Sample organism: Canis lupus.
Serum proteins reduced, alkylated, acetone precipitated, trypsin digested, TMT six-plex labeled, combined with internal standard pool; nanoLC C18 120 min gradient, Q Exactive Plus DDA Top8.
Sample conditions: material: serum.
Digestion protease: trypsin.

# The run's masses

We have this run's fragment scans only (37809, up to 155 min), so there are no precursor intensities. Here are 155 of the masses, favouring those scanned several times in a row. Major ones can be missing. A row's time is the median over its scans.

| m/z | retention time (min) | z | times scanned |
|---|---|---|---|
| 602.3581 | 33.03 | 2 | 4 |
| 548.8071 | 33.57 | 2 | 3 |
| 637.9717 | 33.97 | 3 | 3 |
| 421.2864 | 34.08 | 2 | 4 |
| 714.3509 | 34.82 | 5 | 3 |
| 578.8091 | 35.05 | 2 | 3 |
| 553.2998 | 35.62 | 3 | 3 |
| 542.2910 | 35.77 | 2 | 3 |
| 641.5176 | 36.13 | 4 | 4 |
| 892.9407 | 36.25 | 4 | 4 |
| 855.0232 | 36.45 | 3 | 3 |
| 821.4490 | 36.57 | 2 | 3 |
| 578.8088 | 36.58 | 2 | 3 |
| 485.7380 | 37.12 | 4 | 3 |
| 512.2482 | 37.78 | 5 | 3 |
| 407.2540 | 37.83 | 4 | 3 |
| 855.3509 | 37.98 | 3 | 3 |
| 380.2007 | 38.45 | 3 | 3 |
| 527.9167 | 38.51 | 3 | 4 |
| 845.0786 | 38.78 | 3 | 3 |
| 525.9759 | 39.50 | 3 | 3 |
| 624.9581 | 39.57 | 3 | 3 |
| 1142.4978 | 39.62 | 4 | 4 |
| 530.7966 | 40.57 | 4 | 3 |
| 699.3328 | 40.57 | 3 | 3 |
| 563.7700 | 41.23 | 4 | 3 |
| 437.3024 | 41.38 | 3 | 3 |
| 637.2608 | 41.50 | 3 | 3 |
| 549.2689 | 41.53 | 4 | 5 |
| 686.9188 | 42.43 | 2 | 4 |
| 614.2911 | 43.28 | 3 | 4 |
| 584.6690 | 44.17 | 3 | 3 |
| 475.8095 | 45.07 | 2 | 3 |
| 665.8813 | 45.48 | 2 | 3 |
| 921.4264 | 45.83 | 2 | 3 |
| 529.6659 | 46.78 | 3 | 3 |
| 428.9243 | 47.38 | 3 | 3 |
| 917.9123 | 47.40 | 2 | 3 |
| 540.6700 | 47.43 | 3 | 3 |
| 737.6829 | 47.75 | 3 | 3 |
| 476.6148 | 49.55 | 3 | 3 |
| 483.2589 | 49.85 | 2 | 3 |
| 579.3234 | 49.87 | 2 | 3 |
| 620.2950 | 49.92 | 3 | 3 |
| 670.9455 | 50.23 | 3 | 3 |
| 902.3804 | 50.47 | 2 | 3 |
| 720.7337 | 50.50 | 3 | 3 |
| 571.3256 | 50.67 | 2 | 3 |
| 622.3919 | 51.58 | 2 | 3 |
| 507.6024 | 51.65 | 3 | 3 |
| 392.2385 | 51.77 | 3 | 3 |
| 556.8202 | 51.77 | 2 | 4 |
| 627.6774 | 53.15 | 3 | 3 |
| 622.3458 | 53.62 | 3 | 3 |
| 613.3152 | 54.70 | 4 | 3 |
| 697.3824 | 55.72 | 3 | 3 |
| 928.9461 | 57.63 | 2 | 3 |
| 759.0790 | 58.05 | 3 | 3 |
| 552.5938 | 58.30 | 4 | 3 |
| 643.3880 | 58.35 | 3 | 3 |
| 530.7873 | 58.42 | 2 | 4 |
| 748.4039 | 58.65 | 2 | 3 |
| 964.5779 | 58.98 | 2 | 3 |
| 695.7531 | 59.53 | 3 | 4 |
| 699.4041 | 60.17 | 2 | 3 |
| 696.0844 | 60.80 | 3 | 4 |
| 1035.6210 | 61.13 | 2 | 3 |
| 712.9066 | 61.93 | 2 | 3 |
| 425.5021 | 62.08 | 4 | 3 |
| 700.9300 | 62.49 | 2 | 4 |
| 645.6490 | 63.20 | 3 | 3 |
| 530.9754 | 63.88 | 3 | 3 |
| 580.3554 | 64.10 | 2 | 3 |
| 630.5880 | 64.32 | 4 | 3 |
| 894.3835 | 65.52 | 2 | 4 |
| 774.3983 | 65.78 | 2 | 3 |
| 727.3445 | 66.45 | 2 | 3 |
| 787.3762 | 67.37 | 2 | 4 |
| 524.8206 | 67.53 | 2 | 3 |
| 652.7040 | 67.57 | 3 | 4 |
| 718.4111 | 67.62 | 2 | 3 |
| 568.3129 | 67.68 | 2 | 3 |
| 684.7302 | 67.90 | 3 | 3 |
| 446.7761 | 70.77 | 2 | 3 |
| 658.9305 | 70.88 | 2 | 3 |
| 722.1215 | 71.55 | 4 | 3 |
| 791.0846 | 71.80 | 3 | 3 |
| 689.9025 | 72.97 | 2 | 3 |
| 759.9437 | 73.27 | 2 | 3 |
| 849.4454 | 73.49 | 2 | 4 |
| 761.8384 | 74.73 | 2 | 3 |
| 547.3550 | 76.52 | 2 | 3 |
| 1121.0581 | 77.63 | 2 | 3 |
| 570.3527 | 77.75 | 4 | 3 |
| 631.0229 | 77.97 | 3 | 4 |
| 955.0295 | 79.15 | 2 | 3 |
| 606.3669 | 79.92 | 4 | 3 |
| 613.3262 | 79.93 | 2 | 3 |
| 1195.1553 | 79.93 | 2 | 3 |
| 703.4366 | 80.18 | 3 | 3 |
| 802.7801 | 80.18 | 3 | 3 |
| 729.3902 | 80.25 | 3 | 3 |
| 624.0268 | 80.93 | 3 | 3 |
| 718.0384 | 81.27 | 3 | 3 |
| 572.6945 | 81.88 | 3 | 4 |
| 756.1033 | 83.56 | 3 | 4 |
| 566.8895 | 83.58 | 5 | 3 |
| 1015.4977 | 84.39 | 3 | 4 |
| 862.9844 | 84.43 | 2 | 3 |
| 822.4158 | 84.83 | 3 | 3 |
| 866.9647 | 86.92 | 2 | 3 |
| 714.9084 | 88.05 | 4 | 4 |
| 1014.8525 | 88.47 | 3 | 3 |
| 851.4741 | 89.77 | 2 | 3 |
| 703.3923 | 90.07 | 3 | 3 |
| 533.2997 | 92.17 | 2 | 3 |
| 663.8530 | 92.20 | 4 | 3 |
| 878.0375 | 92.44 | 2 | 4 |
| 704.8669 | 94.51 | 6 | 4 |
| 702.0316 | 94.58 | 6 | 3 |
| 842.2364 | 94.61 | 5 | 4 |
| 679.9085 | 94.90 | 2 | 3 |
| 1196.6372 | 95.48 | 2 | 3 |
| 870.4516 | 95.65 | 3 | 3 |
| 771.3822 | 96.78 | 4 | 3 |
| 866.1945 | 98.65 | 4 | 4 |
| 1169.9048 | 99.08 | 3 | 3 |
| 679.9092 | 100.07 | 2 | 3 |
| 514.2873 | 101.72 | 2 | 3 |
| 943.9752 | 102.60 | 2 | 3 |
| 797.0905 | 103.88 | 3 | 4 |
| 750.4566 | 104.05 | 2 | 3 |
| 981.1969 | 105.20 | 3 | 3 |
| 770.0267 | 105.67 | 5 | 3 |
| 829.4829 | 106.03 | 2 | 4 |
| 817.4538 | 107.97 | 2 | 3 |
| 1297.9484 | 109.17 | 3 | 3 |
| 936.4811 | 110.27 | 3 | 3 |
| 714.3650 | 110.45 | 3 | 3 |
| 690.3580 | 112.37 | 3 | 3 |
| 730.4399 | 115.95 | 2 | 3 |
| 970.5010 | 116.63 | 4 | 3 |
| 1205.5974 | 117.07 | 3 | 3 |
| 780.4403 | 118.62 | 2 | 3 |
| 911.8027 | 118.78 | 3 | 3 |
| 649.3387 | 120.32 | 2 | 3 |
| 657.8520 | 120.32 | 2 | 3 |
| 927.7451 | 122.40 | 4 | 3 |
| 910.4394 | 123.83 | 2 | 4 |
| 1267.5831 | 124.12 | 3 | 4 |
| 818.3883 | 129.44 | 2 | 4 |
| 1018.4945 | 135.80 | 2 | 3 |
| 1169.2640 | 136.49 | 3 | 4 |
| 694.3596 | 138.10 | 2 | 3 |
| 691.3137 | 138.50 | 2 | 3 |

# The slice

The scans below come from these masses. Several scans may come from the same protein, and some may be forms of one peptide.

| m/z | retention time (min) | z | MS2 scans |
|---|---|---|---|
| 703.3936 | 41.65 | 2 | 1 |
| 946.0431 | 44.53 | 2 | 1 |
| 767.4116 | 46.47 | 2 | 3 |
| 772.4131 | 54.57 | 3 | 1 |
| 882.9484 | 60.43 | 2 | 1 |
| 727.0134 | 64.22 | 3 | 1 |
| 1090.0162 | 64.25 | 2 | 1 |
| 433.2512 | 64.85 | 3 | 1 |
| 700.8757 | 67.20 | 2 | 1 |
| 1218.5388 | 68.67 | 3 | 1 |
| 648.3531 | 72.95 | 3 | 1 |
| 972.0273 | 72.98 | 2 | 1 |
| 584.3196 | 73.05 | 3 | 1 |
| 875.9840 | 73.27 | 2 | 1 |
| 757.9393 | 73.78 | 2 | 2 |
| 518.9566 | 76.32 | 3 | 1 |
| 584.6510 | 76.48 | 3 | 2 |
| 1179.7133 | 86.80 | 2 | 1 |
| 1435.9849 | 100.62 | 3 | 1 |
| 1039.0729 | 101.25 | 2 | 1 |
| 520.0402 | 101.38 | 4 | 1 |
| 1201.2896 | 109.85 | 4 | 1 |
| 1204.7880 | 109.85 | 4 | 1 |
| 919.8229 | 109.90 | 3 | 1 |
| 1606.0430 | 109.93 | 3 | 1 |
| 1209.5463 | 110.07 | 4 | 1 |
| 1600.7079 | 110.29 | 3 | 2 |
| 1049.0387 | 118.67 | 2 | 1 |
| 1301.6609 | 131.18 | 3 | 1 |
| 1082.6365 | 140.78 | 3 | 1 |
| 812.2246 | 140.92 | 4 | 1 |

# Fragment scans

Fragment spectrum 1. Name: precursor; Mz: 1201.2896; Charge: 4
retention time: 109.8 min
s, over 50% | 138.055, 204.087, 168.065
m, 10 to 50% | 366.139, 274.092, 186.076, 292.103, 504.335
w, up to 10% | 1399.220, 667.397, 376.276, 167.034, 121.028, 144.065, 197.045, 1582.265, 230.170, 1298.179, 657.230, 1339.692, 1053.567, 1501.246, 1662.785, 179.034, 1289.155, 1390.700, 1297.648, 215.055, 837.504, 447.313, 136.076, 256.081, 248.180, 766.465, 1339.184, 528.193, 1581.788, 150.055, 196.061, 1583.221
Fragment annotation: imm. Y = 136.076, ox HexNAc fragment = 138.055, ox HexNAc fragment = 144.065, ox HexNAc-2H2O = 168.065, ox HexNAc-H2O = 186.076, ox HexNAc = 204.087, tag ion = 230.170, ox NeuAc-H2O = 274.092, ox NeuAc = 292.103, ox HexHexNAc = 366.139, y(1) = 376.276, y(2) = 447.313, y(3) = 504.335, ox Hex2HexNAc = 528.193, ox HexHexNAcNeuAc = 657.230, y(4) = 667.397, y(5) = 766.465, y(6) = 837.504, Y1^2 = 1399.220, Y3^2 = 1581.788
Best match: (tmt)-SLTFNETYQDISEAVYGAK(tmt) plus an N-glycan near 2206 Da; its composition is open, taking the precursor as the M+2 isotope peak
ID confidence: 0.90
Could also be: none found

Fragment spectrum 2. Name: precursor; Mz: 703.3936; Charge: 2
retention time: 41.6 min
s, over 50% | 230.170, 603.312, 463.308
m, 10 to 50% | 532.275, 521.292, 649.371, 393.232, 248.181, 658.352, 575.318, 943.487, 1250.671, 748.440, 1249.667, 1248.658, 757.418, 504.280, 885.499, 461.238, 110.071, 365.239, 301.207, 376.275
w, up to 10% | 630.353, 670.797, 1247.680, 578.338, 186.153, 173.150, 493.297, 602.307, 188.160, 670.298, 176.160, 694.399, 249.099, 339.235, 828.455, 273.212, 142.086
Fragment annotation: imm. H = 110.071, tag ion = 230.170, a(1) = 365.239, y(1) = 376.275, b(1) = 393.232, y(2) = 463.308, a(2) = 493.297, b(2) = 521.292, y(3) = 578.338, a(3) = 630.353, y(4) = 649.371, b(3) = 658.352, y(5) = 748.440, b(4) = 757.418, b(5) = 828.455, y(6) = 885.499, b(6) = 943.487
Best match: (tmt)-YQHVADSK(tmt)
ID confidence: 0.99
Could also be: none found

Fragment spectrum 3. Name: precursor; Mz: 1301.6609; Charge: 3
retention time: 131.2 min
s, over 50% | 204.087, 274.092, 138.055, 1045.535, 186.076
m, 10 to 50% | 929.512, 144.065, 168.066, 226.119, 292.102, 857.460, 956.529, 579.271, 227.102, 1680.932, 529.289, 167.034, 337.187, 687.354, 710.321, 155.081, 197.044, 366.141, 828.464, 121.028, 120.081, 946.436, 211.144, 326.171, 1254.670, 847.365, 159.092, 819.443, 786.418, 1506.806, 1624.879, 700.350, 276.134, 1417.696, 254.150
Fragment annotation: imm. F = 120.081, imm. W = 159.092, y(4) = 579.271, y(5) = 710.321, b(5) = 828.464, y(6) = 847.365, b(6) = 929.512, y(7) = 946.436, b(9) = 1254.670, b(12) = 1624.879
Best match: (tmt)-VEQELTPEVLQEWLDEMTETLLVVHMPC(cam)FR selected as M+2
ID confidence: 0.90
Could also be: none found

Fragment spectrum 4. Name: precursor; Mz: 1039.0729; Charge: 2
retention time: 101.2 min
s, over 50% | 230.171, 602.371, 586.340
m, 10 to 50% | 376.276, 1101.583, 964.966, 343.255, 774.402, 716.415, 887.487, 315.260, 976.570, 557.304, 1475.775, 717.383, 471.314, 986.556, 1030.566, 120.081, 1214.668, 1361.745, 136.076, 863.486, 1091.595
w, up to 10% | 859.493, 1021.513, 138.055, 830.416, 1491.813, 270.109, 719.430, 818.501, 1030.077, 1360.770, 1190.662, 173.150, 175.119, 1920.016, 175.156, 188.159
Fragment annotation: imm. F = 120.081, tag ion = 230.171, a(1) = 315.260, b(1) = 343.255, y(1) = 376.276, b(2) = 471.314, b(3) = 586.340, y(3) = 602.371, y(4) = 716.415, b(4) = 717.383, b(5) = 774.402, a(6) = 859.493, y(5) = 863.486, b(6) = 887.487, y(6) = 976.570, b(7) = 986.556, p-H2O^2 = 1030.077, p-NH3^2 = 1030.566, y(7) = 1091.595, b(8) = 1101.583, y(8) = 1190.662, b(9) = 1214.668, y(10) = 1360.770, b(10) = 1361.745, b(11) = 1475.775, y(11) = 1491.813
Best match: (tmt)-LQDMGLVDLFNPEK(tmt)
ID confidence: 0.99
Could also be: none found

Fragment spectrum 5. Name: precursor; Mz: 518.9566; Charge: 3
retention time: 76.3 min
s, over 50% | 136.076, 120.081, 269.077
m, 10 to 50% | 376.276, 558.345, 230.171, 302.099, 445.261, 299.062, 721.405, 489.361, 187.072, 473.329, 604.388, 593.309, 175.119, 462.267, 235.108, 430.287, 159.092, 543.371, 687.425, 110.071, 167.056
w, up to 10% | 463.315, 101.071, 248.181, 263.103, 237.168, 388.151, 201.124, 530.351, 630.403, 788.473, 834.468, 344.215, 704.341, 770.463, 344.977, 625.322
Fragment annotation: imm. Q = 101.071, imm. Y = 136.076, y(1) = 175.119, tag ion = 230.171, b(1) = 344.215, b(2) = 445.261, y(4) = 462.267, a(3) = 530.351, b(3) = 558.345, y(5) = 593.309, y(6)-NH3 = 704.341, b(4) = 721.405
Best match: (tmt)-NTLYLQMSSLR
ID confidence: 0.99
Could also be: none found
Likely co-fragmented peptide: (tmt)-LSISGTYDLK(tmt) [z=3] - y(1) = 376.276, b(2) = 430.287, y(2) = 489.361, b(3) = 543.371, y(3) = 604.388, b(4) = 630.403, b(5) = 687.425, b(6) = 788.473

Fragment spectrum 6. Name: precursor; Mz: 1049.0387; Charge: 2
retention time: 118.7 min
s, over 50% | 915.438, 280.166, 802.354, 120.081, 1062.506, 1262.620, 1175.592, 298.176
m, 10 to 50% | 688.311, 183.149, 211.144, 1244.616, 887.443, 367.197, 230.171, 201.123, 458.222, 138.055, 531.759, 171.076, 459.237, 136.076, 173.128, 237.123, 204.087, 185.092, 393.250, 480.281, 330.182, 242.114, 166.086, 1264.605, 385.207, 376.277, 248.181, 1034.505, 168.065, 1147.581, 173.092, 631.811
Fragment annotation: imm. F = 120.081, y(1) = 166.086, internal TA = 173.092, internal LS-CO = 173.128, internal PL-CO = 183.149, internal SP = 185.092, internal LS = 201.123, internal PL = 211.144, tag ion = 230.171, y(2) = 237.123, internal LSP-H2O = 280.166, internal LSP = 298.176, internal SPLS = 385.207, b(2) = 459.237, b(4) = 688.311, b(5) = 802.354, a(6) = 887.443, b(6) = 915.438, a(7) = 1034.505, b(7) = 1062.506, b(8) = 1175.592, b(9)-H2O = 1244.616, b(9) = 1262.620
Best match: (tmt)-NDNDNIFLSPLSISTAF
ID confidence: 0.99
Could also be: none found

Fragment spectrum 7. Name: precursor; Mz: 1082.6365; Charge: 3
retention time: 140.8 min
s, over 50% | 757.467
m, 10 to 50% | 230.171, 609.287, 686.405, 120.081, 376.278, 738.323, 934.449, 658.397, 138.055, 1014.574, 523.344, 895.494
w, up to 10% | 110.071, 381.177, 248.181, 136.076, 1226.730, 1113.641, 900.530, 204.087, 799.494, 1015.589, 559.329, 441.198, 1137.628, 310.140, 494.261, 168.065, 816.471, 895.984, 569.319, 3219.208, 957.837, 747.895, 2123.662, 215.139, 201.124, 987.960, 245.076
Fragment annotation: imm. F = 120.081, imm. Y = 136.076, internal TV = 201.124, internal LT = 215.139, tag ion = 230.171, internal DE = 245.076, internal PPD = 310.140, y(1) = 376.278, internal PPDA = 381.177, internal PPDAI = 494.261, y(2) = 523.344, b(3) = 559.329, internal PPDAID = 609.287, b(4) = 658.397, y(3) = 686.405, b(5) = 757.467, y(4) = 799.494, y(5) = 900.530, y(6) = 1014.574, y(7) = 1113.641, b(9) = 1137.628, y(8) = 1226.730
Best match: (tmt)-ITDVVPPDAIDELTVLVLVNTIYFK(tmt)
ID confidence: 0.90
Could also be: none found

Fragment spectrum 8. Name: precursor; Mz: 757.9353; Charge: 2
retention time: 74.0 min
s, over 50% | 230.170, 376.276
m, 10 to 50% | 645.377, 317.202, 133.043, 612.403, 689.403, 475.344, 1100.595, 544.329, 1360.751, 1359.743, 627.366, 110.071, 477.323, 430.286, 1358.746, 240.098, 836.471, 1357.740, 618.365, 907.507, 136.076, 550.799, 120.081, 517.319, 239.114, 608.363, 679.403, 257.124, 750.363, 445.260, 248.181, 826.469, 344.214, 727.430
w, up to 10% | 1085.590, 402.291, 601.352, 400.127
Fragment annotation: imm. F = 120.081, tag ion = 230.170, b(1) = 317.202, y(1) = 376.276, a(2) = 402.291, b(2) = 430.286, y(2) = 477.323, b(3) = 517.319, y(3) = 608.363, b(4) = 618.365, y(4) = 679.403, b(5) = 689.403, y(5) = 826.469, b(6) = 836.471, b(7) = 907.507, y(8) = 1085.590
Best match: (tmt)-SISTAFAMTK(tmt)
ID confidence: 0.99
Could also be: none found

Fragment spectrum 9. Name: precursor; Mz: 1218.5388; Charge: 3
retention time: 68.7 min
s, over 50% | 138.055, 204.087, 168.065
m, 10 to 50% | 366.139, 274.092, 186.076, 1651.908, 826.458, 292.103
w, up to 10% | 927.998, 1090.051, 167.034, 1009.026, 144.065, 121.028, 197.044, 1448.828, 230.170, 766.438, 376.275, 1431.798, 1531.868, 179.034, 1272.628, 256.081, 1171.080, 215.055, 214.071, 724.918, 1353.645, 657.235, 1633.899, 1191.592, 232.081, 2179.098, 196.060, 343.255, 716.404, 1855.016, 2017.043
Fragment annotation: ox HexNAc fragment = 138.055, ox HexNAc fragment = 144.065, ox HexNAc-2H2O = 168.065, ox HexNAc-H2O = 186.076, ox HexNAc = 204.087, tag ion = 230.170, ox NeuAc-H2O = 274.092, ox NeuAc = 292.103, b(1) = 343.255, ox HexHexNAc = 366.139, y(1) = 376.275, ox HexHexNAcNeuAc = 657.235, Y0^2 = 724.918, Y1^2 = 826.458, Y2^2 = 927.998, Y3^2 = 1009.026, Y4^2 = 1090.051, Y5^2 = 1171.080, Y0 = 1448.828, Y1 = 1651.908, Y2 = 1855.016, Y3 = 2017.043, Y4 = 2179.098
Best match: (tmt)-LGAC(cam)N(HexNAc4Hex5NeuAc2)NTLK(tmt)
ID confidence: 0.90
Could also be: none found

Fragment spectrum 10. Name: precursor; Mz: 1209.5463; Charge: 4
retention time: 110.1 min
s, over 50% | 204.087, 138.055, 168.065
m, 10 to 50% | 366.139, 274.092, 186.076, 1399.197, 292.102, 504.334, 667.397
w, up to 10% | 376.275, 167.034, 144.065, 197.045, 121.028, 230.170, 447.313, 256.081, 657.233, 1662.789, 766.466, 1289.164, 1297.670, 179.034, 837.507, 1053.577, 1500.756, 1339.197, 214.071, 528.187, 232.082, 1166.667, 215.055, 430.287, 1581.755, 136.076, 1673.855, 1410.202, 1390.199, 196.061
Fragment annotation: imm. Y = 136.076, ox HexNAc fragment = 138.055, ox HexNAc fragment = 144.065, ox HexNAc-2H2O = 168.065, ox HexNAc-H2O = 186.076, ox HexNAc = 204.087, tag ion = 230.170, ox HexHexNAc = 366.139, y(1) = 376.275, b(2) = 430.287, y(2) = 447.313, y(3) = 504.334, ox Hex2HexNAc = 528.187, y(4) = 667.397, y(5) = 766.466, y(6) = 837.507, y(8) = 1053.577, y(9) = 1166.667, Y0^2 = 1297.670, Y2^2 = 1500.756, y(13) = 1673.855
Best match: (tmt)-SLTFNETYQDISEAVYGAK(tmt), glycosylated (about 2239 Da of glycan, composition uncertain), taking the precursor as the M+2 isotope peak
ID confidence: 0.90
Could also be: none found

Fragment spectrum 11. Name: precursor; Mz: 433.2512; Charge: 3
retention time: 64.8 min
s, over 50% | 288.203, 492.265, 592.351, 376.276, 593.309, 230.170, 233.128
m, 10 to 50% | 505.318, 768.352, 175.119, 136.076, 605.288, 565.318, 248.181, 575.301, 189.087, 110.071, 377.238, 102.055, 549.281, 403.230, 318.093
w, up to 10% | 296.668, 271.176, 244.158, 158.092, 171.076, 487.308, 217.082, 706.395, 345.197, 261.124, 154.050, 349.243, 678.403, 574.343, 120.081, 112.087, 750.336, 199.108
Fragment annotation: imm. E = 102.055, imm. F = 120.081, internal DT-CO = 189.087, internal DT = 217.082, tag ion = 230.170, y(2)-H2O^2 = 244.158, a(1) = 349.243, y(1) = 376.276, b(1) = 377.238, y(2)-H2O = 487.308, b(2) = 492.265, y(2) = 505.318, a(3) = 565.318, y(3)-H2O = 574.343, b(3)-H2O = 575.301, y(3) = 592.351, b(3) = 593.309, a(4) = 678.403, b(4) = 706.395
Best match: (tmt)-FDTISEK(tmt)
ID confidence: 0.99
Could also be: none found

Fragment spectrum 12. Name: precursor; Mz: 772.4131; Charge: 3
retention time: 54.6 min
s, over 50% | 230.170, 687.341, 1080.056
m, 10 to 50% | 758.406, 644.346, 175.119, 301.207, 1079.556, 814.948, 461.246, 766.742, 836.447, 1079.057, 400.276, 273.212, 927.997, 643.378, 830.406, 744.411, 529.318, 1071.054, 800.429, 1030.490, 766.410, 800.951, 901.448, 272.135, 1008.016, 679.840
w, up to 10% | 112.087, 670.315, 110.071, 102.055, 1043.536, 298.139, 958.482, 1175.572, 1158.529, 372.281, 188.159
Fragment annotation: imm. E = 102.055, imm. R-NH3 = 112.087, y(1) = 175.119, tag ion = 230.170, y(2)-NH3 = 272.135, a(1) = 273.212, internal PEA = 298.139, b(1) = 301.207, a(2) = 372.281, b(2) = 400.276, y(4) = 461.246, b(3) = 529.318, y(9)^2 = 643.378, b(4) = 644.346, y(6)-NH3 = 670.315, y(6) = 687.341, b(10)^2 = 758.406, p-H2O^3 = 766.410, p-NH3^3 = 766.742, y(7) = 800.429, b(11)^2 = 814.948, b(6) = 830.406, y(13)^2 = 836.447, b(7) = 901.448, b(13)^2 = 927.997, y(15)^2 = 958.482, y(16)^2 = 1008.016, b(8) = 1030.490, b(16)^2 = 1071.054
Best match: (tmt)-AVEDEGAEQK(tmt)IPEATNR
ID confidence: 0.99
Could also be: none found

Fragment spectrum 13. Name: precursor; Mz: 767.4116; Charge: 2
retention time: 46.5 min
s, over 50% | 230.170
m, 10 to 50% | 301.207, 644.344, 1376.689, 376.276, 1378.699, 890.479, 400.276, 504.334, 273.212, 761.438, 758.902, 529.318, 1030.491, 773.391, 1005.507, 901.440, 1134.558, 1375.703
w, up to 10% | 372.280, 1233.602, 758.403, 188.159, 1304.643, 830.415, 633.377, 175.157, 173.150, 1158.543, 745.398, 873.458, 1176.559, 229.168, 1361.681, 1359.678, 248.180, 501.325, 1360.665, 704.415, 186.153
Relative to scan 12, this peptide measures about 781.41 Da lighter. Recurring here: that scan's b(1), b(2), b(3), b(4), b(6), b(7) and b(8).
Fragment annotation: tag ion = 230.170, a(1) = 273.212, b(1) = 301.207, a(2) = 372.280, y(1) = 376.276, b(2) = 400.276, a(3) = 501.325, y(2) = 504.334, b(3) = 529.318, y(3) = 633.377, b(4) = 644.344, y(4) = 704.415, a(5) = 745.398, p-H2O^2 = 758.403, p-NH3^2 = 758.902, y(5) = 761.438, b(5) = 773.391, b(6) = 830.415, y(6)-NH3 = 873.458, y(6) = 890.479, b(7) = 901.440, y(7) = 1005.507, b(8) = 1030.491, y(8) = 1134.558, b(9) = 1158.543
Best match: (tmt)-AVEDEGAEQK(tmt)
ID confidence: 0.99
Could also be: none found

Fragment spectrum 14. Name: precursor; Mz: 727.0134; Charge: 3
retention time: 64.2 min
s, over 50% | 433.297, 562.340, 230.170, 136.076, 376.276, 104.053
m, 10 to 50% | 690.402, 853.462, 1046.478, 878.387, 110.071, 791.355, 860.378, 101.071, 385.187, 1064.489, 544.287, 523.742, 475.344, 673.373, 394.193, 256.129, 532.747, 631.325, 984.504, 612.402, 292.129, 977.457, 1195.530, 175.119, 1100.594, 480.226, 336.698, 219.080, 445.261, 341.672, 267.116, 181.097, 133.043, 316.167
Fragment annotation: imm. Q = 101.071, imm. M = 104.053, imm. C(cam) = 133.043, imm. Y = 136.076, internal SM = 219.080, tag ion = 230.170, internal YQ = 292.129, y(4)-H2O^2 = 336.698, y(1) = 376.276, y(2) = 433.297, b(4) = 544.287, y(3) = 562.340, b(5) = 631.325, y(4)-NH3 = 673.373, y(4) = 690.402, b(6) = 791.355, y(5) = 853.462, b(7)-H2O = 860.378, b(7) = 878.387, b(8) = 977.457, y(6) = 984.504, b(9)-H2O = 1046.478, b(9) = 1064.489, b(10) = 1195.530
Best match: (tmt)-AGGESC(cam)SVSMMYQEGK(tmt)
ID confidence: 0.99
Could also be: none found

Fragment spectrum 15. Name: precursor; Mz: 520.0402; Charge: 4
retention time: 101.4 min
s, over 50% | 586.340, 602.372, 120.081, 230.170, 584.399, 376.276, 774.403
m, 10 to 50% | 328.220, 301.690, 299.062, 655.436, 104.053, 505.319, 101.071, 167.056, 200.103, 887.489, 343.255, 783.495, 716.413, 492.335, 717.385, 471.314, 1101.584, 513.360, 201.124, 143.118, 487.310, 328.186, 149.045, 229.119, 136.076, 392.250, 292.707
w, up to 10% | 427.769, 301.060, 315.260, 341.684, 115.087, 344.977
The same neutral mass as scan 4, at another charge and at about the same time. The peaks in common include that scan's b(3), b(4), b(5), b(6), b(8), y(1), y(3) and y(4).
Fragment annotation: imm. Q = 101.071, imm. M = 104.053, imm. F = 120.081, internal DL-CO = 201.124, internal DL = 229.119, tag ion = 230.170, y(3)^2 = 301.690, a(1) = 315.260, internal LVD = 328.186, b(1) = 343.255, y(1) = 376.276, b(2) = 471.314, y(2)-H2O = 487.310, y(2) = 505.319, b(3) = 586.340, y(3) = 602.372, y(4) = 716.413, b(4) = 717.385, b(5) = 774.403, b(6) = 887.489, b(8) = 1101.584
Best match: (tmt)-LQDMGLVDLFNPEK(tmt)
ID confidence: 0.99
Could also be: none found

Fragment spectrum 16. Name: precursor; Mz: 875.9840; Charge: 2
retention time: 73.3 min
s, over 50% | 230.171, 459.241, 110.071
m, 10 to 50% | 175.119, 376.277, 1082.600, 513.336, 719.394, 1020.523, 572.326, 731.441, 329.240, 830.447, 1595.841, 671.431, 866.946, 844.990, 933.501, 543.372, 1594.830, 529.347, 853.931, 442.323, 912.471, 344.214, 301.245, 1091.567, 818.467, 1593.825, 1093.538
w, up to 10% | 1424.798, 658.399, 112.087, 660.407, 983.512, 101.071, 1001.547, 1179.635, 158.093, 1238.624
Fragment annotation: imm. H = 110.071, tag ion = 230.171, b(1) = 344.214, y(1) = 376.277, b(2) = 459.241, y(2) = 513.336, b(3) = 572.326, y(3) = 660.407, b(4) = 719.394, y(4) = 731.441, b(5) = 818.467, y(6) = 933.501, b(7) = 1020.523, b(8) = 1091.567, y(8) = 1179.635, b(9) = 1238.624
Best match: (tmt)-NDLFVSDAFHK(tmt)
ID confidence: 0.99
Could also be: none found

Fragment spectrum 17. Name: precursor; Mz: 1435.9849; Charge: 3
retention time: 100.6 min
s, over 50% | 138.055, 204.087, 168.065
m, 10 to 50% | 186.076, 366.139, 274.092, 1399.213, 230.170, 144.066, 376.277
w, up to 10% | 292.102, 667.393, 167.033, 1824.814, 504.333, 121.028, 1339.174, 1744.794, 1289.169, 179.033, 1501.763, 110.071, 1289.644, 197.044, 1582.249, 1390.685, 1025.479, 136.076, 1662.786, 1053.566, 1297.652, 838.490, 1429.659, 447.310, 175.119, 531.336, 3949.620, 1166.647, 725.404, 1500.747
Fragment annotation: imm. Y = 136.076, ox HexNAc fragment = 138.055, ox HexNAc fragment = 144.066, ox HexNAc-2H2O = 168.065, ox HexNAc-H2O = 186.076, ox HexNAc = 204.087, tag ion = 230.170, ox NeuAc-H2O = 274.092, ox NeuAc = 292.102, ox HexHexNAc = 366.139, y(1) = 376.277, y(2) = 447.310, y(3) = 504.333, b(3) = 531.336, y(4) = 667.393, y(8) = 1053.566, y(9) = 1166.647, Y0^2 = 1297.652, Y1^2 = 1399.213, Y2^2 = 1500.747, Y4^2 = 1662.786
Best match: (tmt)-SLTFN(HexNAc3Hex5NeuAc1)ETYQDISEAVYGAK(tmt) selected as M+1
ID confidence: 0.90
Could also be: none found

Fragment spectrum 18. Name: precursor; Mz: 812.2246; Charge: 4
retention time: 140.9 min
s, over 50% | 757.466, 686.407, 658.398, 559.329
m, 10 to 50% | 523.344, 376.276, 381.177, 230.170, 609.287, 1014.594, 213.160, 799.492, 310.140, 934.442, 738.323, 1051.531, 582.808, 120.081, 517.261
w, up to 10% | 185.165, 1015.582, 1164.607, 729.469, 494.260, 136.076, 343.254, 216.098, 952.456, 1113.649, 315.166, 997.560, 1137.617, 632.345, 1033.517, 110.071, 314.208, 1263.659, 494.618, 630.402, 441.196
The same neutral mass as scan 7, at another charge and at about the same time. Shared peaks include scan 7's b(3), b(4), b(5), y(1), y(2), y(3), y(4) and y(7).
Fragment annotation: imm. F = 120.081, imm. Y = 136.076, internal VL-CO = 185.165, internal VL = 213.160, internal NT = 216.098, tag ion = 230.170, internal PPD = 310.140, internal LTV = 314.208, internal VNT = 315.166, b(1) = 343.254, y(1) = 376.276, internal PPDA = 381.177, internal PPDAI = 494.260, y(2) = 523.344, b(3) = 559.329, internal PPDAID = 609.287, a(4) = 630.402, b(4) = 658.398, y(3) = 686.407, a(5) = 729.469, b(5) = 757.466, y(4) = 799.492, y(6)-NH3 = 997.560, y(7) = 1113.649
Best match: (tmt)-ITDVVPPDAIDELTVLVLVNTIYFK(tmt)
ID confidence: 0.90
Could also be: none found

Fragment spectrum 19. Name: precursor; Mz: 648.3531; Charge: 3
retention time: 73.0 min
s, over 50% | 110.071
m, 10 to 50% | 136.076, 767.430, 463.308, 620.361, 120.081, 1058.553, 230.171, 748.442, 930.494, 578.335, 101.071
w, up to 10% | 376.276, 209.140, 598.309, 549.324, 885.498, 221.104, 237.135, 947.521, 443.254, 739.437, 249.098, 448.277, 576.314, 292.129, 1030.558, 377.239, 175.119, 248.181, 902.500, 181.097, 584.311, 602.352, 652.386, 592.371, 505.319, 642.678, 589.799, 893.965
Against scan 2, this peptide measures about 537.26 Da heavier. Shared peaks include that scan's y(1), y(2), y(3), y(5) and y(6). Moved by the same mass: scan 2's b(1) to 930.494 (b(6) here), b(2) to 1058.553 (b(7) here).
Fragment annotation: imm. Q = 101.071, imm. H = 110.071, imm. F = 120.081, imm. Y = 136.076, internal HV-CO = 209.140, tag ion = 230.171, internal HV = 237.135, internal YQ = 292.129, y(1) = 376.276, b(1) = 377.239, y(6)^2 = 443.254, b(2) = 448.277, y(2) = 463.308, b(3) = 549.324, y(3) = 578.335, b(8)-NH3^2 = 589.799, a(4) = 592.371, b(8)^2 = 598.309, b(4)-H2O = 602.352, b(4) = 620.361, p-NH3^3 = 642.678, a(5) = 739.437, y(5) = 748.442, b(5) = 767.430, y(6) = 885.498, a(6) = 902.500, b(6) = 930.494, a(7) = 1030.558, b(7) = 1058.553
Best match: (tmt)-FATAFYQHVADSK(tmt)
ID confidence: 0.99
Could also be: none found

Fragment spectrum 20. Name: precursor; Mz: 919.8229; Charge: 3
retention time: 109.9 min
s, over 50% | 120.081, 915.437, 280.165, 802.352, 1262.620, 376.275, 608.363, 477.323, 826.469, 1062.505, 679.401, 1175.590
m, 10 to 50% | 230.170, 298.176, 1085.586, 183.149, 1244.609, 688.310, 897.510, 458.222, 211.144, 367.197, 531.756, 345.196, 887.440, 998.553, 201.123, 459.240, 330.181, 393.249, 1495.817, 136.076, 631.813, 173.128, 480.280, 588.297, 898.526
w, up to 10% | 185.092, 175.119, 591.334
Relative to scan 6, the neutral mass is about 660.38 Da heavier. The peaks in common include that scan's b(2), b(4), b(5), b(6), b(7), b(8) and b(9). Shifted by that mass: scan 6's y(1) to 826.469 (y(5) here), y(2) to 897.510 (y(6) here).
Fragment annotation: imm. F = 120.081, internal LS-CO = 173.128, internal PL-CO = 183.149, internal SP = 185.092, internal LS = 201.123, internal PL = 211.144, tag ion = 230.170, internal LSP-H2O = 280.165, internal LSP = 298.176, y(1) = 376.275, b(2) = 459.240, y(2) = 477.323, y(3)-NH3 = 591.334, y(3) = 608.363, y(4) = 679.401, b(4) = 688.310, b(5) = 802.352, y(5) = 826.469, a(6) = 887.440, y(6) = 897.510, b(6) = 915.437, y(7) = 998.553, b(7) = 1062.505, y(8) = 1085.586, b(8) = 1175.590, b(9)-H2O = 1244.609, b(9) = 1262.620
Best match: (tmt)-NDNDNIFLSPLSISTAFAMTK(tmt)
ID confidence: 0.99
Could also be: none found

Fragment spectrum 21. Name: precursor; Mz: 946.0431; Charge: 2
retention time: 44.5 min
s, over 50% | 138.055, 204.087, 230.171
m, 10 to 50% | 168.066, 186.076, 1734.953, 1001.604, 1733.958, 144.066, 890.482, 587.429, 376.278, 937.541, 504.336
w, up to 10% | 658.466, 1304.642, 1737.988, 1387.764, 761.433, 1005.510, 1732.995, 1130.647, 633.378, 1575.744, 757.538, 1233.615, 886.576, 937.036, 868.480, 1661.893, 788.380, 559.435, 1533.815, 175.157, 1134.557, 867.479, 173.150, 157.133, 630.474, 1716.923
Against scan 13, the neutral mass is about 357.26 Da heavier. Shared peaks include scan 13's y(1), y(2), y(3), y(5), y(6), y(7) and y(8). Shifted by that mass: that scan's b(1) to 658.466 (b(2) here), b(2) to 757.538 (b(3) here), b(3) to 886.576 (b(4) here), b(4) to 1001.604 (b(5) here), b(5) to 1130.647 (b(6) here).
Fragment annotation: tag ion = 230.171, y(1) = 376.278, y(2) = 504.336, a(1) = 559.435, b(1) = 587.429, a(2) = 630.474, y(3) = 633.378, b(2) = 658.466, b(3) = 757.538, y(5) = 761.433, b(4) = 886.576, y(6) = 890.482, p-H2O^2 = 937.036, p-NH3^2 = 937.541, b(5) = 1001.604, y(7) = 1005.510, b(6) = 1130.647, y(8) = 1134.557, y(9) = 1233.615, y(10) = 1304.642, b(9) = 1387.764
Best match: (tmt)-K(tmt)AVEDEGAEQK(tmt)
ID confidence: 0.99
Could also be: none found

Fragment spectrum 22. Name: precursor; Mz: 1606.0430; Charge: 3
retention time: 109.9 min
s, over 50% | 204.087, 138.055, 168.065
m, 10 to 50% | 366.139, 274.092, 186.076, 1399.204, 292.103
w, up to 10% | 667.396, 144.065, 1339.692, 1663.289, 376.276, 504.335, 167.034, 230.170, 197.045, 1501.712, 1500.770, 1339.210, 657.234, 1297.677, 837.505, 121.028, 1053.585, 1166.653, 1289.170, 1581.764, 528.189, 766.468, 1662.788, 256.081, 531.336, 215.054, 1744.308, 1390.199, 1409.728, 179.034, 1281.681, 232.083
Fragment annotation: ox HexNAc fragment = 138.055, ox HexNAc fragment = 144.065, ox HexNAc-2H2O = 168.065, ox HexNAc-H2O = 186.076, ox HexNAc = 204.087, tag ion = 230.170, ox NeuAc-H2O = 274.092, ox NeuAc = 292.103, ox HexHexNAc = 366.139, y(1) = 376.276, y(3) = 504.335, ox Hex2HexNAc = 528.189, b(3) = 531.336, ox HexHexNAcNeuAc = 657.234, y(4) = 667.396, y(5) = 766.468, y(6) = 837.505, y(8) = 1053.585, y(9) = 1166.653, y(10) = 1281.681, Y0^2 = 1297.677, Y1^2 = 1399.204, y(11) = 1409.728, Y2^2 = 1500.770, Y3^2 = 1581.764, Y4^2 = 1662.788, Y4^2+i = 1663.289
Best match: (tmt)-SLTFNETYQDISEAVYGAK(tmt) carrying about 2222 Da of N-glycan of unsettled composition
ID confidence: 0.90
Could also be: none found

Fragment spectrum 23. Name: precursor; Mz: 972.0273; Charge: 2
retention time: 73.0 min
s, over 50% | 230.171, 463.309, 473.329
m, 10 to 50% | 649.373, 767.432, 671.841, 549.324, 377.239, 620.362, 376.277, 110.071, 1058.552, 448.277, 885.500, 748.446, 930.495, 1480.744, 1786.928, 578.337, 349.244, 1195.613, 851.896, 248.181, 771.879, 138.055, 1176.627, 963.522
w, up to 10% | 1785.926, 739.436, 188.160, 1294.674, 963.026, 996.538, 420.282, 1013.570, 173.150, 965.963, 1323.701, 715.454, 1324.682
Same neutral mass as scan 19, at another charge and at about the same time. Shared peaks include scan 19's b(5), b(6), b(7), y(1), y(2), y(3), y(5) and y(6).
Fragment annotation: imm. H = 110.071, tag ion = 230.171, a(1) = 349.244, y(1) = 376.277, b(1) = 377.239, a(2) = 420.282, b(2) = 448.277, y(2) = 463.309, b(3) = 549.324, y(3) = 578.337, b(4) = 620.362, y(4) = 649.373, a(5) = 739.436, y(5) = 748.446, b(5) = 767.432, y(6) = 885.500, b(6) = 930.495, p-H2O^2 = 963.026, p-NH3^2 = 963.522, y(7)-NH3 = 996.538, b(7) = 1058.552, y(8) = 1176.627, b(8) = 1195.613, b(9) = 1294.674, y(9) = 1323.701, b(11) = 1480.744
Best match: (tmt)-FATAFYQHVADSK(tmt)
ID confidence: 0.99
Could also be: none found

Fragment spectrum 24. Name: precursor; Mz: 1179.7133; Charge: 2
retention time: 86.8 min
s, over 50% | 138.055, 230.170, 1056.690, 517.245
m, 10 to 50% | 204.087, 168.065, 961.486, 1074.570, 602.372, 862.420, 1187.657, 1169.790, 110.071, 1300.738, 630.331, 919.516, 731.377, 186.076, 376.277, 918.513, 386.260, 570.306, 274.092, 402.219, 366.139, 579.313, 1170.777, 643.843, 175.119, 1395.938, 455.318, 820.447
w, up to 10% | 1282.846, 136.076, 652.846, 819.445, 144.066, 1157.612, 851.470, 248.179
Fragment annotation: tag ion = 230.170, y(1) = 376.277, b(2) = 402.219, internal PK(tmt) = 455.318, b(3) = 517.245, y(3) = 602.372, b(4) = 630.331, b(5) = 731.377, b(6) = 862.420, b(7) = 961.486, y(5) = 1056.690, b(8) = 1074.570, b(9) = 1187.657, y(7) = 1282.846, b(10) = 1300.738, y(8) = 1395.938
Best match: (tmt)-GDDITMVLILPK(tmt)PEK(tmt) selected as M+2
ID confidence: 0.99
Could also be: none found

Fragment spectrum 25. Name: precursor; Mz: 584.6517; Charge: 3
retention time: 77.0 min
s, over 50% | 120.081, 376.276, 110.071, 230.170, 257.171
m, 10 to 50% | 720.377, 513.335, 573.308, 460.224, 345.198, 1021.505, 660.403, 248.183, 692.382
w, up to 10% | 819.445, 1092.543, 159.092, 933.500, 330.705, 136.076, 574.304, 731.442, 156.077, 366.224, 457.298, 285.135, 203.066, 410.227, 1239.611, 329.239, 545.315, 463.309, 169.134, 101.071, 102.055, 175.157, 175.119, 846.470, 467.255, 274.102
Against scan 16, this peptide measures about 0.98 Da heavier. The peaks in common include scan 16's y(1), y(2), y(3), y(4) and y(6). Moved by the same mass: scan 16's b(1) to 345.198, b(2) to 460.224, b(3) to 573.308, b(4) to 720.377, b(5) to 819.445.
Fragment annotation: imm. H = 110.071, imm. F = 120.081, internal SD = 203.066, tag ion = 230.170, y(2)^2 = 257.171, internal SDA = 274.102, internal FH = 285.135, y(3)^2 = 330.705, b(1) = 345.198, y(4)^2 = 366.224, y(1) = 376.276, b(2) = 460.224, y(6)^2 = 467.255, y(2) = 513.335, a(3) = 545.315, b(3) = 573.308, y(3) = 660.403, a(4) = 692.382, b(4) = 720.377, y(4) = 731.442, b(5) = 819.445, y(5) = 846.470, y(6) = 933.500, b(7) = 1021.505, b(8) = 1092.543, b(9) = 1239.611
Best match: (tmt)-N(deam)DLFVSDAFHK(tmt)
ID confidence: 0.99
Could also be: none found

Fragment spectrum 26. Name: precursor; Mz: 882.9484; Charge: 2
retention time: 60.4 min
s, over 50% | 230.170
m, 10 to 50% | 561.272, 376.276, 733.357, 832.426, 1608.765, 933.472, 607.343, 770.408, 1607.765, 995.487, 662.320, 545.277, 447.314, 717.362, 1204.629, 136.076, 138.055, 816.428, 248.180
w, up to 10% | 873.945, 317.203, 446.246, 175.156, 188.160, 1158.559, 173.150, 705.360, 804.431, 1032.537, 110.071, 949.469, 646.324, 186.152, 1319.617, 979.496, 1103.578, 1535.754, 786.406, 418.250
Fragment annotation: imm. Y = 136.076, tag ion = 230.170, b(1) = 317.203, y(1) = 376.276, a(2) = 418.250, b(2) = 446.246, y(2) = 447.314, b(3) = 561.272, y(3) = 607.343, b(4) = 662.320, a(5) = 705.360, b(5) = 733.357, y(4) = 770.408, a(6) = 804.431, b(6) = 832.426, p-H2O^2 = 873.945, y(5) = 933.472, b(7) = 995.487, y(6) = 1032.537, y(7) = 1103.578, b(8) = 1158.559, y(8) = 1204.629
Best match: (tmt)-SEDTAVYYC(cam)AK(tmt)
ID confidence: 0.99
Could also be: none found

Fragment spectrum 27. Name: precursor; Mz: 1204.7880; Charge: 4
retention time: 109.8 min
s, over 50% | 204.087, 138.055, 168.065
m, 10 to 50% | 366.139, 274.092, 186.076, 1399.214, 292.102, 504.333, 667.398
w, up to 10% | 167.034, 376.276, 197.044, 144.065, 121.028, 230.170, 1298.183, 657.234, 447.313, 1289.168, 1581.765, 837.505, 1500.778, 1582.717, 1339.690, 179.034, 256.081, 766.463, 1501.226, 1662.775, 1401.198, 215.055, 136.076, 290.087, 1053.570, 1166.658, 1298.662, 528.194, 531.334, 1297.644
Fragment annotation: imm. Y = 136.076, ox HexNAc fragment = 138.055, ox HexNAc fragment = 144.065, ox HexNAc-2H2O = 168.065, ox HexNAc-H2O = 186.076, ox HexNAc = 204.087, tag ion = 230.170, ox NeuAc-H2O = 274.092, ox NeuAc = 292.102, ox HexHexNAc = 366.139, y(1) = 376.276, y(2) = 447.313, y(3) = 504.333, ox Hex2HexNAc = 528.194, b(3) = 531.334, ox HexHexNAcNeuAc = 657.234, y(4) = 667.398, y(5) = 766.463, y(6) = 837.505, y(8) = 1053.570, y(9) = 1166.658, Y1^2 = 1399.214, Y3^2 = 1581.765
Best match: (tmt)-SLTFNETYQDISEAVYGAK(tmt), glycosylated (about 2222 Da of glycan, composition uncertain)
ID confidence: 0.90
Could also be: none found

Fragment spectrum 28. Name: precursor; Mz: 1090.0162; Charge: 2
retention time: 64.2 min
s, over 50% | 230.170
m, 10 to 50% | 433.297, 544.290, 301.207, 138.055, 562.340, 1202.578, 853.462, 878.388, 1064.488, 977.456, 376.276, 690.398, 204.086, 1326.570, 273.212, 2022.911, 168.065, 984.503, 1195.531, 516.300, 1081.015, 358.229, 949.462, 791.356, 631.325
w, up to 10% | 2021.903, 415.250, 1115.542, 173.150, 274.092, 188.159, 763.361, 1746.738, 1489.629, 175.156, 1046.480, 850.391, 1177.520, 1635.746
The same neutral mass as scan 14, in a different charge state and at about the same time. Recurring here: that scan's b(9), b(10), y(1), y(2), y(3), y(4), y(5) and y(6).
Fragment annotation: tag ion = 230.170, a(1) = 273.212, b(1) = 301.207, b(2) = 358.229, y(1) = 376.276, b(3) = 415.250, y(2) = 433.297, a(4) = 516.300, b(4) = 544.290, y(3) = 562.340, b(5) = 631.325, y(4) = 690.398, a(6) = 763.361, b(6) = 791.356, a(7) = 850.391, y(5) = 853.462, b(7) = 878.388, a(8) = 949.462, b(8) = 977.456, y(6) = 984.503, b(9)-H2O = 1046.480, b(9) = 1064.488, p-H2O^2 = 1081.015, y(7) = 1115.542, b(10)-H2O = 1177.520, b(10) = 1195.531, y(8) = 1202.578, b(11) = 1326.570, b(12) = 1489.629, y(12) = 1635.746, b(14) = 1746.738
Best match: (tmt)-AGGESC(cam)SVSMMYQEGK(tmt)
ID confidence: 0.99
Could also be: none found

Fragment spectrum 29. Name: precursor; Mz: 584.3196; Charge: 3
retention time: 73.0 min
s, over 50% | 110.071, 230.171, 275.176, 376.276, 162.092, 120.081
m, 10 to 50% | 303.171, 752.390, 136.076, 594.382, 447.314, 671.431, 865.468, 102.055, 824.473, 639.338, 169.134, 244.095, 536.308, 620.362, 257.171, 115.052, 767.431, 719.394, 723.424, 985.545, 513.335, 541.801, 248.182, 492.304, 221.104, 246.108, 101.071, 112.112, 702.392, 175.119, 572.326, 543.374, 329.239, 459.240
Same neutral mass as scan 16, in a different charge state and at about the same time. Recurring here: that scan's b(2), b(3), b(4), y(1) and y(2).
Fragment annotation: imm. H = 110.071, imm. F = 120.081, tag ion = 230.171, y(2)^2 = 257.171, y(1) = 376.276, b(2) = 459.240, y(2) = 513.335, b(3) = 572.326, b(4) = 719.394
Best match: (tmt)-NDLFVSDAFHK(tmt)
ID confidence: 0.90
Could also be: none found

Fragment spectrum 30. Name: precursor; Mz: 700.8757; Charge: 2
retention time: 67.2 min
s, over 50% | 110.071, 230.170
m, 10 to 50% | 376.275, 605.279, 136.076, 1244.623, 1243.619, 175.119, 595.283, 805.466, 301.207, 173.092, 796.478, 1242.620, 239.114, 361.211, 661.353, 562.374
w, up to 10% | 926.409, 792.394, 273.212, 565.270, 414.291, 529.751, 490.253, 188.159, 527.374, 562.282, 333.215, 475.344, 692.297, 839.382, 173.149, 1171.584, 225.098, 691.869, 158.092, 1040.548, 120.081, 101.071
Fragment annotation: imm. F = 120.081, tag ion = 230.170, a(1) = 333.215, b(1) = 361.211, y(1) = 376.275, y(2) = 475.344, b(2) = 490.253, y(3) = 562.374, b(3) = 605.279, p-H2O^2 = 691.869, y(5) = 796.478, b(5) = 839.382, b(6) = 926.409, y(7) = 1040.548
Best match: (tmt)-MEDSFSVK(tmt)
ID confidence: 0.99
Could also be: none found

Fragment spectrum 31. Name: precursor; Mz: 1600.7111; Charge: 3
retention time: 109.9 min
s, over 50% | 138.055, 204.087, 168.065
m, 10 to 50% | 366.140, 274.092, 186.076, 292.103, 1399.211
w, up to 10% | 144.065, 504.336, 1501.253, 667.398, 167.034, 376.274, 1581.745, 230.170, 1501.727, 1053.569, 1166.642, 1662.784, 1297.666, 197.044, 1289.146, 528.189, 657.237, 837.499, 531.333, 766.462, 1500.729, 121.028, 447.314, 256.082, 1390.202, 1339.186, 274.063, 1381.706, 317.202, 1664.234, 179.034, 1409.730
Fragment annotation: ox HexNAc fragment = 138.055, ox HexNAc fragment = 144.065, ox HexNAc-2H2O = 168.065, ox HexNAc-H2O = 186.076, ox HexNAc = 204.087, tag ion = 230.170, ox NeuAc-H2O = 274.092, ox NeuAc = 292.103, b(1) = 317.202, ox HexHexNAc = 366.140, y(1) = 376.274, y(2) = 447.314, y(3) = 504.336, ox Hex2HexNAc = 528.189, b(3) = 531.333, ox HexHexNAcNeuAc = 657.237, y(4) = 667.398, y(5) = 766.462, y(6) = 837.499, y(8) = 1053.569, y(9) = 1166.642, Y0^2 = 1297.666, Y1^2 = 1399.211, y(11) = 1409.730, Y2^2 = 1500.729, Y4^2 = 1662.784
Best match: (tmt)-SLTFN(HexNAc4Hex5NeuAc2)ETYQDISEAVYGAK(tmt) selected as M+1
ID confidence: 0.90
Could also be: none found

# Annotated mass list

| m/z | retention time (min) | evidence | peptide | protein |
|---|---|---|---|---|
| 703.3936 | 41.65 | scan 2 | (tmt)-YQHVADSK(tmt) | Antithrombin-III (A0A8C0M2D1) |
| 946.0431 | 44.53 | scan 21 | (tmt)-K(tmt)AVEDEGAEQK(tmt) | Antithrombin-III (A0A8C0M2D1) |
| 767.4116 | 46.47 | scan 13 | (tmt)-AVEDEGAEQK(tmt) | Antithrombin-III (A0A8C0M2D1) |
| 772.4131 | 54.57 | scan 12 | (tmt)-AVEDEGAEQK(tmt)IPEATNR | Antithrombin-III (A0A8C0M2D1) |
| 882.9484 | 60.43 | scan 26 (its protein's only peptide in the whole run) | (tmt)-SEDTAVYYC(cam)AK(tmt) | Ig-like domain-containing protein (A0A8I3PUA5) (rests on one peptide) |
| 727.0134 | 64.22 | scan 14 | (tmt)-AGGESC(cam)SVSMMYQEGK(tmt) | Antithrombin-III (A0A8C0M2D1) |
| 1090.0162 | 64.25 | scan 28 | (tmt)-AGGESC(cam)SVSMMYQEGK(tmt) | Antithrombin-III (A0A8C0M2D1) |
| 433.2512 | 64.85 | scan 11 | (tmt)-FDTISEK(tmt) | Antithrombin-III (A0A8C0M2D1) |
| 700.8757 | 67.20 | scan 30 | (tmt)-MEDSFSVK(tmt) | Antithrombin-III (A0A8C0M2D1) |
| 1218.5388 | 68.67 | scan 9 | (tmt)-LGAC(cam)N(HexNAc4Hex5NeuAc2)NTLK(tmt) | Antithrombin-III (A0A8C0M2D1) |
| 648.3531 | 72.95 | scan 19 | (tmt)-FATAFYQHVADSK(tmt) | Antithrombin-III (A0A8C0M2D1) |
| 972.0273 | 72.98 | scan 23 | (tmt)-FATAFYQHVADSK(tmt) | Antithrombin-III (A0A8C0M2D1) |
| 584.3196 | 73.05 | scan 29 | (tmt)-NDLFVSDAFHK(tmt) | Antithrombin-III (A0A8C0M2D1) |
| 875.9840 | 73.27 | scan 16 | (tmt)-NDLFVSDAFHK(tmt) | Antithrombin-III (A0A8C0M2D1) |
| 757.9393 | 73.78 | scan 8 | (tmt)-SISTAFAMTK(tmt) | Antithrombin-III (A0A8C0M2D1) |
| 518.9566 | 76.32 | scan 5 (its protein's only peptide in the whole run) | (tmt)-NTLYLQMSSLR | Ig-like domain-containing protein (A0A8I3PLH8) (rests on one peptide) |
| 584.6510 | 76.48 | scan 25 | (tmt)-N(deam)DLFVSDAFHK(tmt) | Antithrombin-III (A0A8C0M2D1) |
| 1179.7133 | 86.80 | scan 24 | (tmt)-GDDITMVLILPK(tmt)PEK(tmt) selected as M+2 | Antithrombin-III (A0A8C0M2D1) |
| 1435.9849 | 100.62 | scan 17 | (tmt)-SLTFN(HexNAc3Hex5NeuAc1)ETYQDISEAVYGAK(tmt) selected as M+1 | Antithrombin-III (A0A8C0M2D1) |
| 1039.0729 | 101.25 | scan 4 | (tmt)-LQDMGLVDLFNPEK(tmt) | Antithrombin-III (A0A8C0M2D1) |
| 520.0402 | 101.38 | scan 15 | (tmt)-LQDMGLVDLFNPEK(tmt) | Antithrombin-III (A0A8C0M2D1) |
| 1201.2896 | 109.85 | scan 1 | (tmt)-SLTFNETYQDISEAVYGAK(tmt) with an N-glycan of about 2206 Da, composition not settled, taking the precursor as the M+2 isotope peak | Antithrombin-III (A0A8C0M2D1) |
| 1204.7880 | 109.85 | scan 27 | (tmt)-SLTFNETYQDISEAVYGAK(tmt), glycosylated (about 2222 Da of glycan, composition uncertain) | Antithrombin-III (A0A8C0M2D1) |
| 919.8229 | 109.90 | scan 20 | (tmt)-NDNDNIFLSPLSISTAFAMTK(tmt) | Antithrombin-III (A0A8C0M2D1) |
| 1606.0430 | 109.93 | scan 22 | (tmt)-SLTFNETYQDISEAVYGAK(tmt), glycosylated (about 2222 Da of glycan, composition uncertain) | Antithrombin-III (A0A8C0M2D1) |
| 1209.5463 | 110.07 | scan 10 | (tmt)-SLTFNETYQDISEAVYGAK(tmt) plus an N-glycan near 2239 Da; its composition is open, taking the precursor as the M+2 isotope peak | Antithrombin-III (A0A8C0M2D1) |
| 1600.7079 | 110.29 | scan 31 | (tmt)-SLTFN(HexNAc4Hex5NeuAc2)ETYQDISEAVYGAK(tmt) selected as M+1 | Antithrombin-III (A0A8C0M2D1) |
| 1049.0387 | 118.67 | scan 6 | (tmt)-NDNDNIFLSPLSISTAF | Antithrombin-III (A0A8C0M2D1) |
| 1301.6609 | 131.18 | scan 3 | (tmt)-VEQELTPEVLQEWLDEMTETLLVVHMPC(cam)FR selected as M+2 | Antithrombin-III (A0A8C0M2D1) |
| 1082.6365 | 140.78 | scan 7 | (tmt)-ITDVVPPDAIDELTVLVLVNTIYFK(tmt) | Antithrombin-III (A0A8C0M2D1) |
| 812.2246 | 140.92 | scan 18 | (tmt)-ITDVVPPDAIDELTVLVLVNTIYFK(tmt) | Antithrombin-III (A0A8C0M2D1) |

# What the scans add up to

- Scans 1, 2, 3, 4, 6, 7, 8, 9, 10, 11, 12, 13, 14, 15, 16, 17, 18, 19, 20, 21, 22, 23, 24, 25, 27, 28, 29, 30 and 31: 18 peptides of Antithrombin-III (A0A8C0M2D1). These scans cover residues 1218-1235, 1247-1289, 1297-1303, 1340-1358, 1387-1411, 1431-1446, 1465-1479, 1484-1521, 1524-1537 and 1549-1559 of its 1621 residues.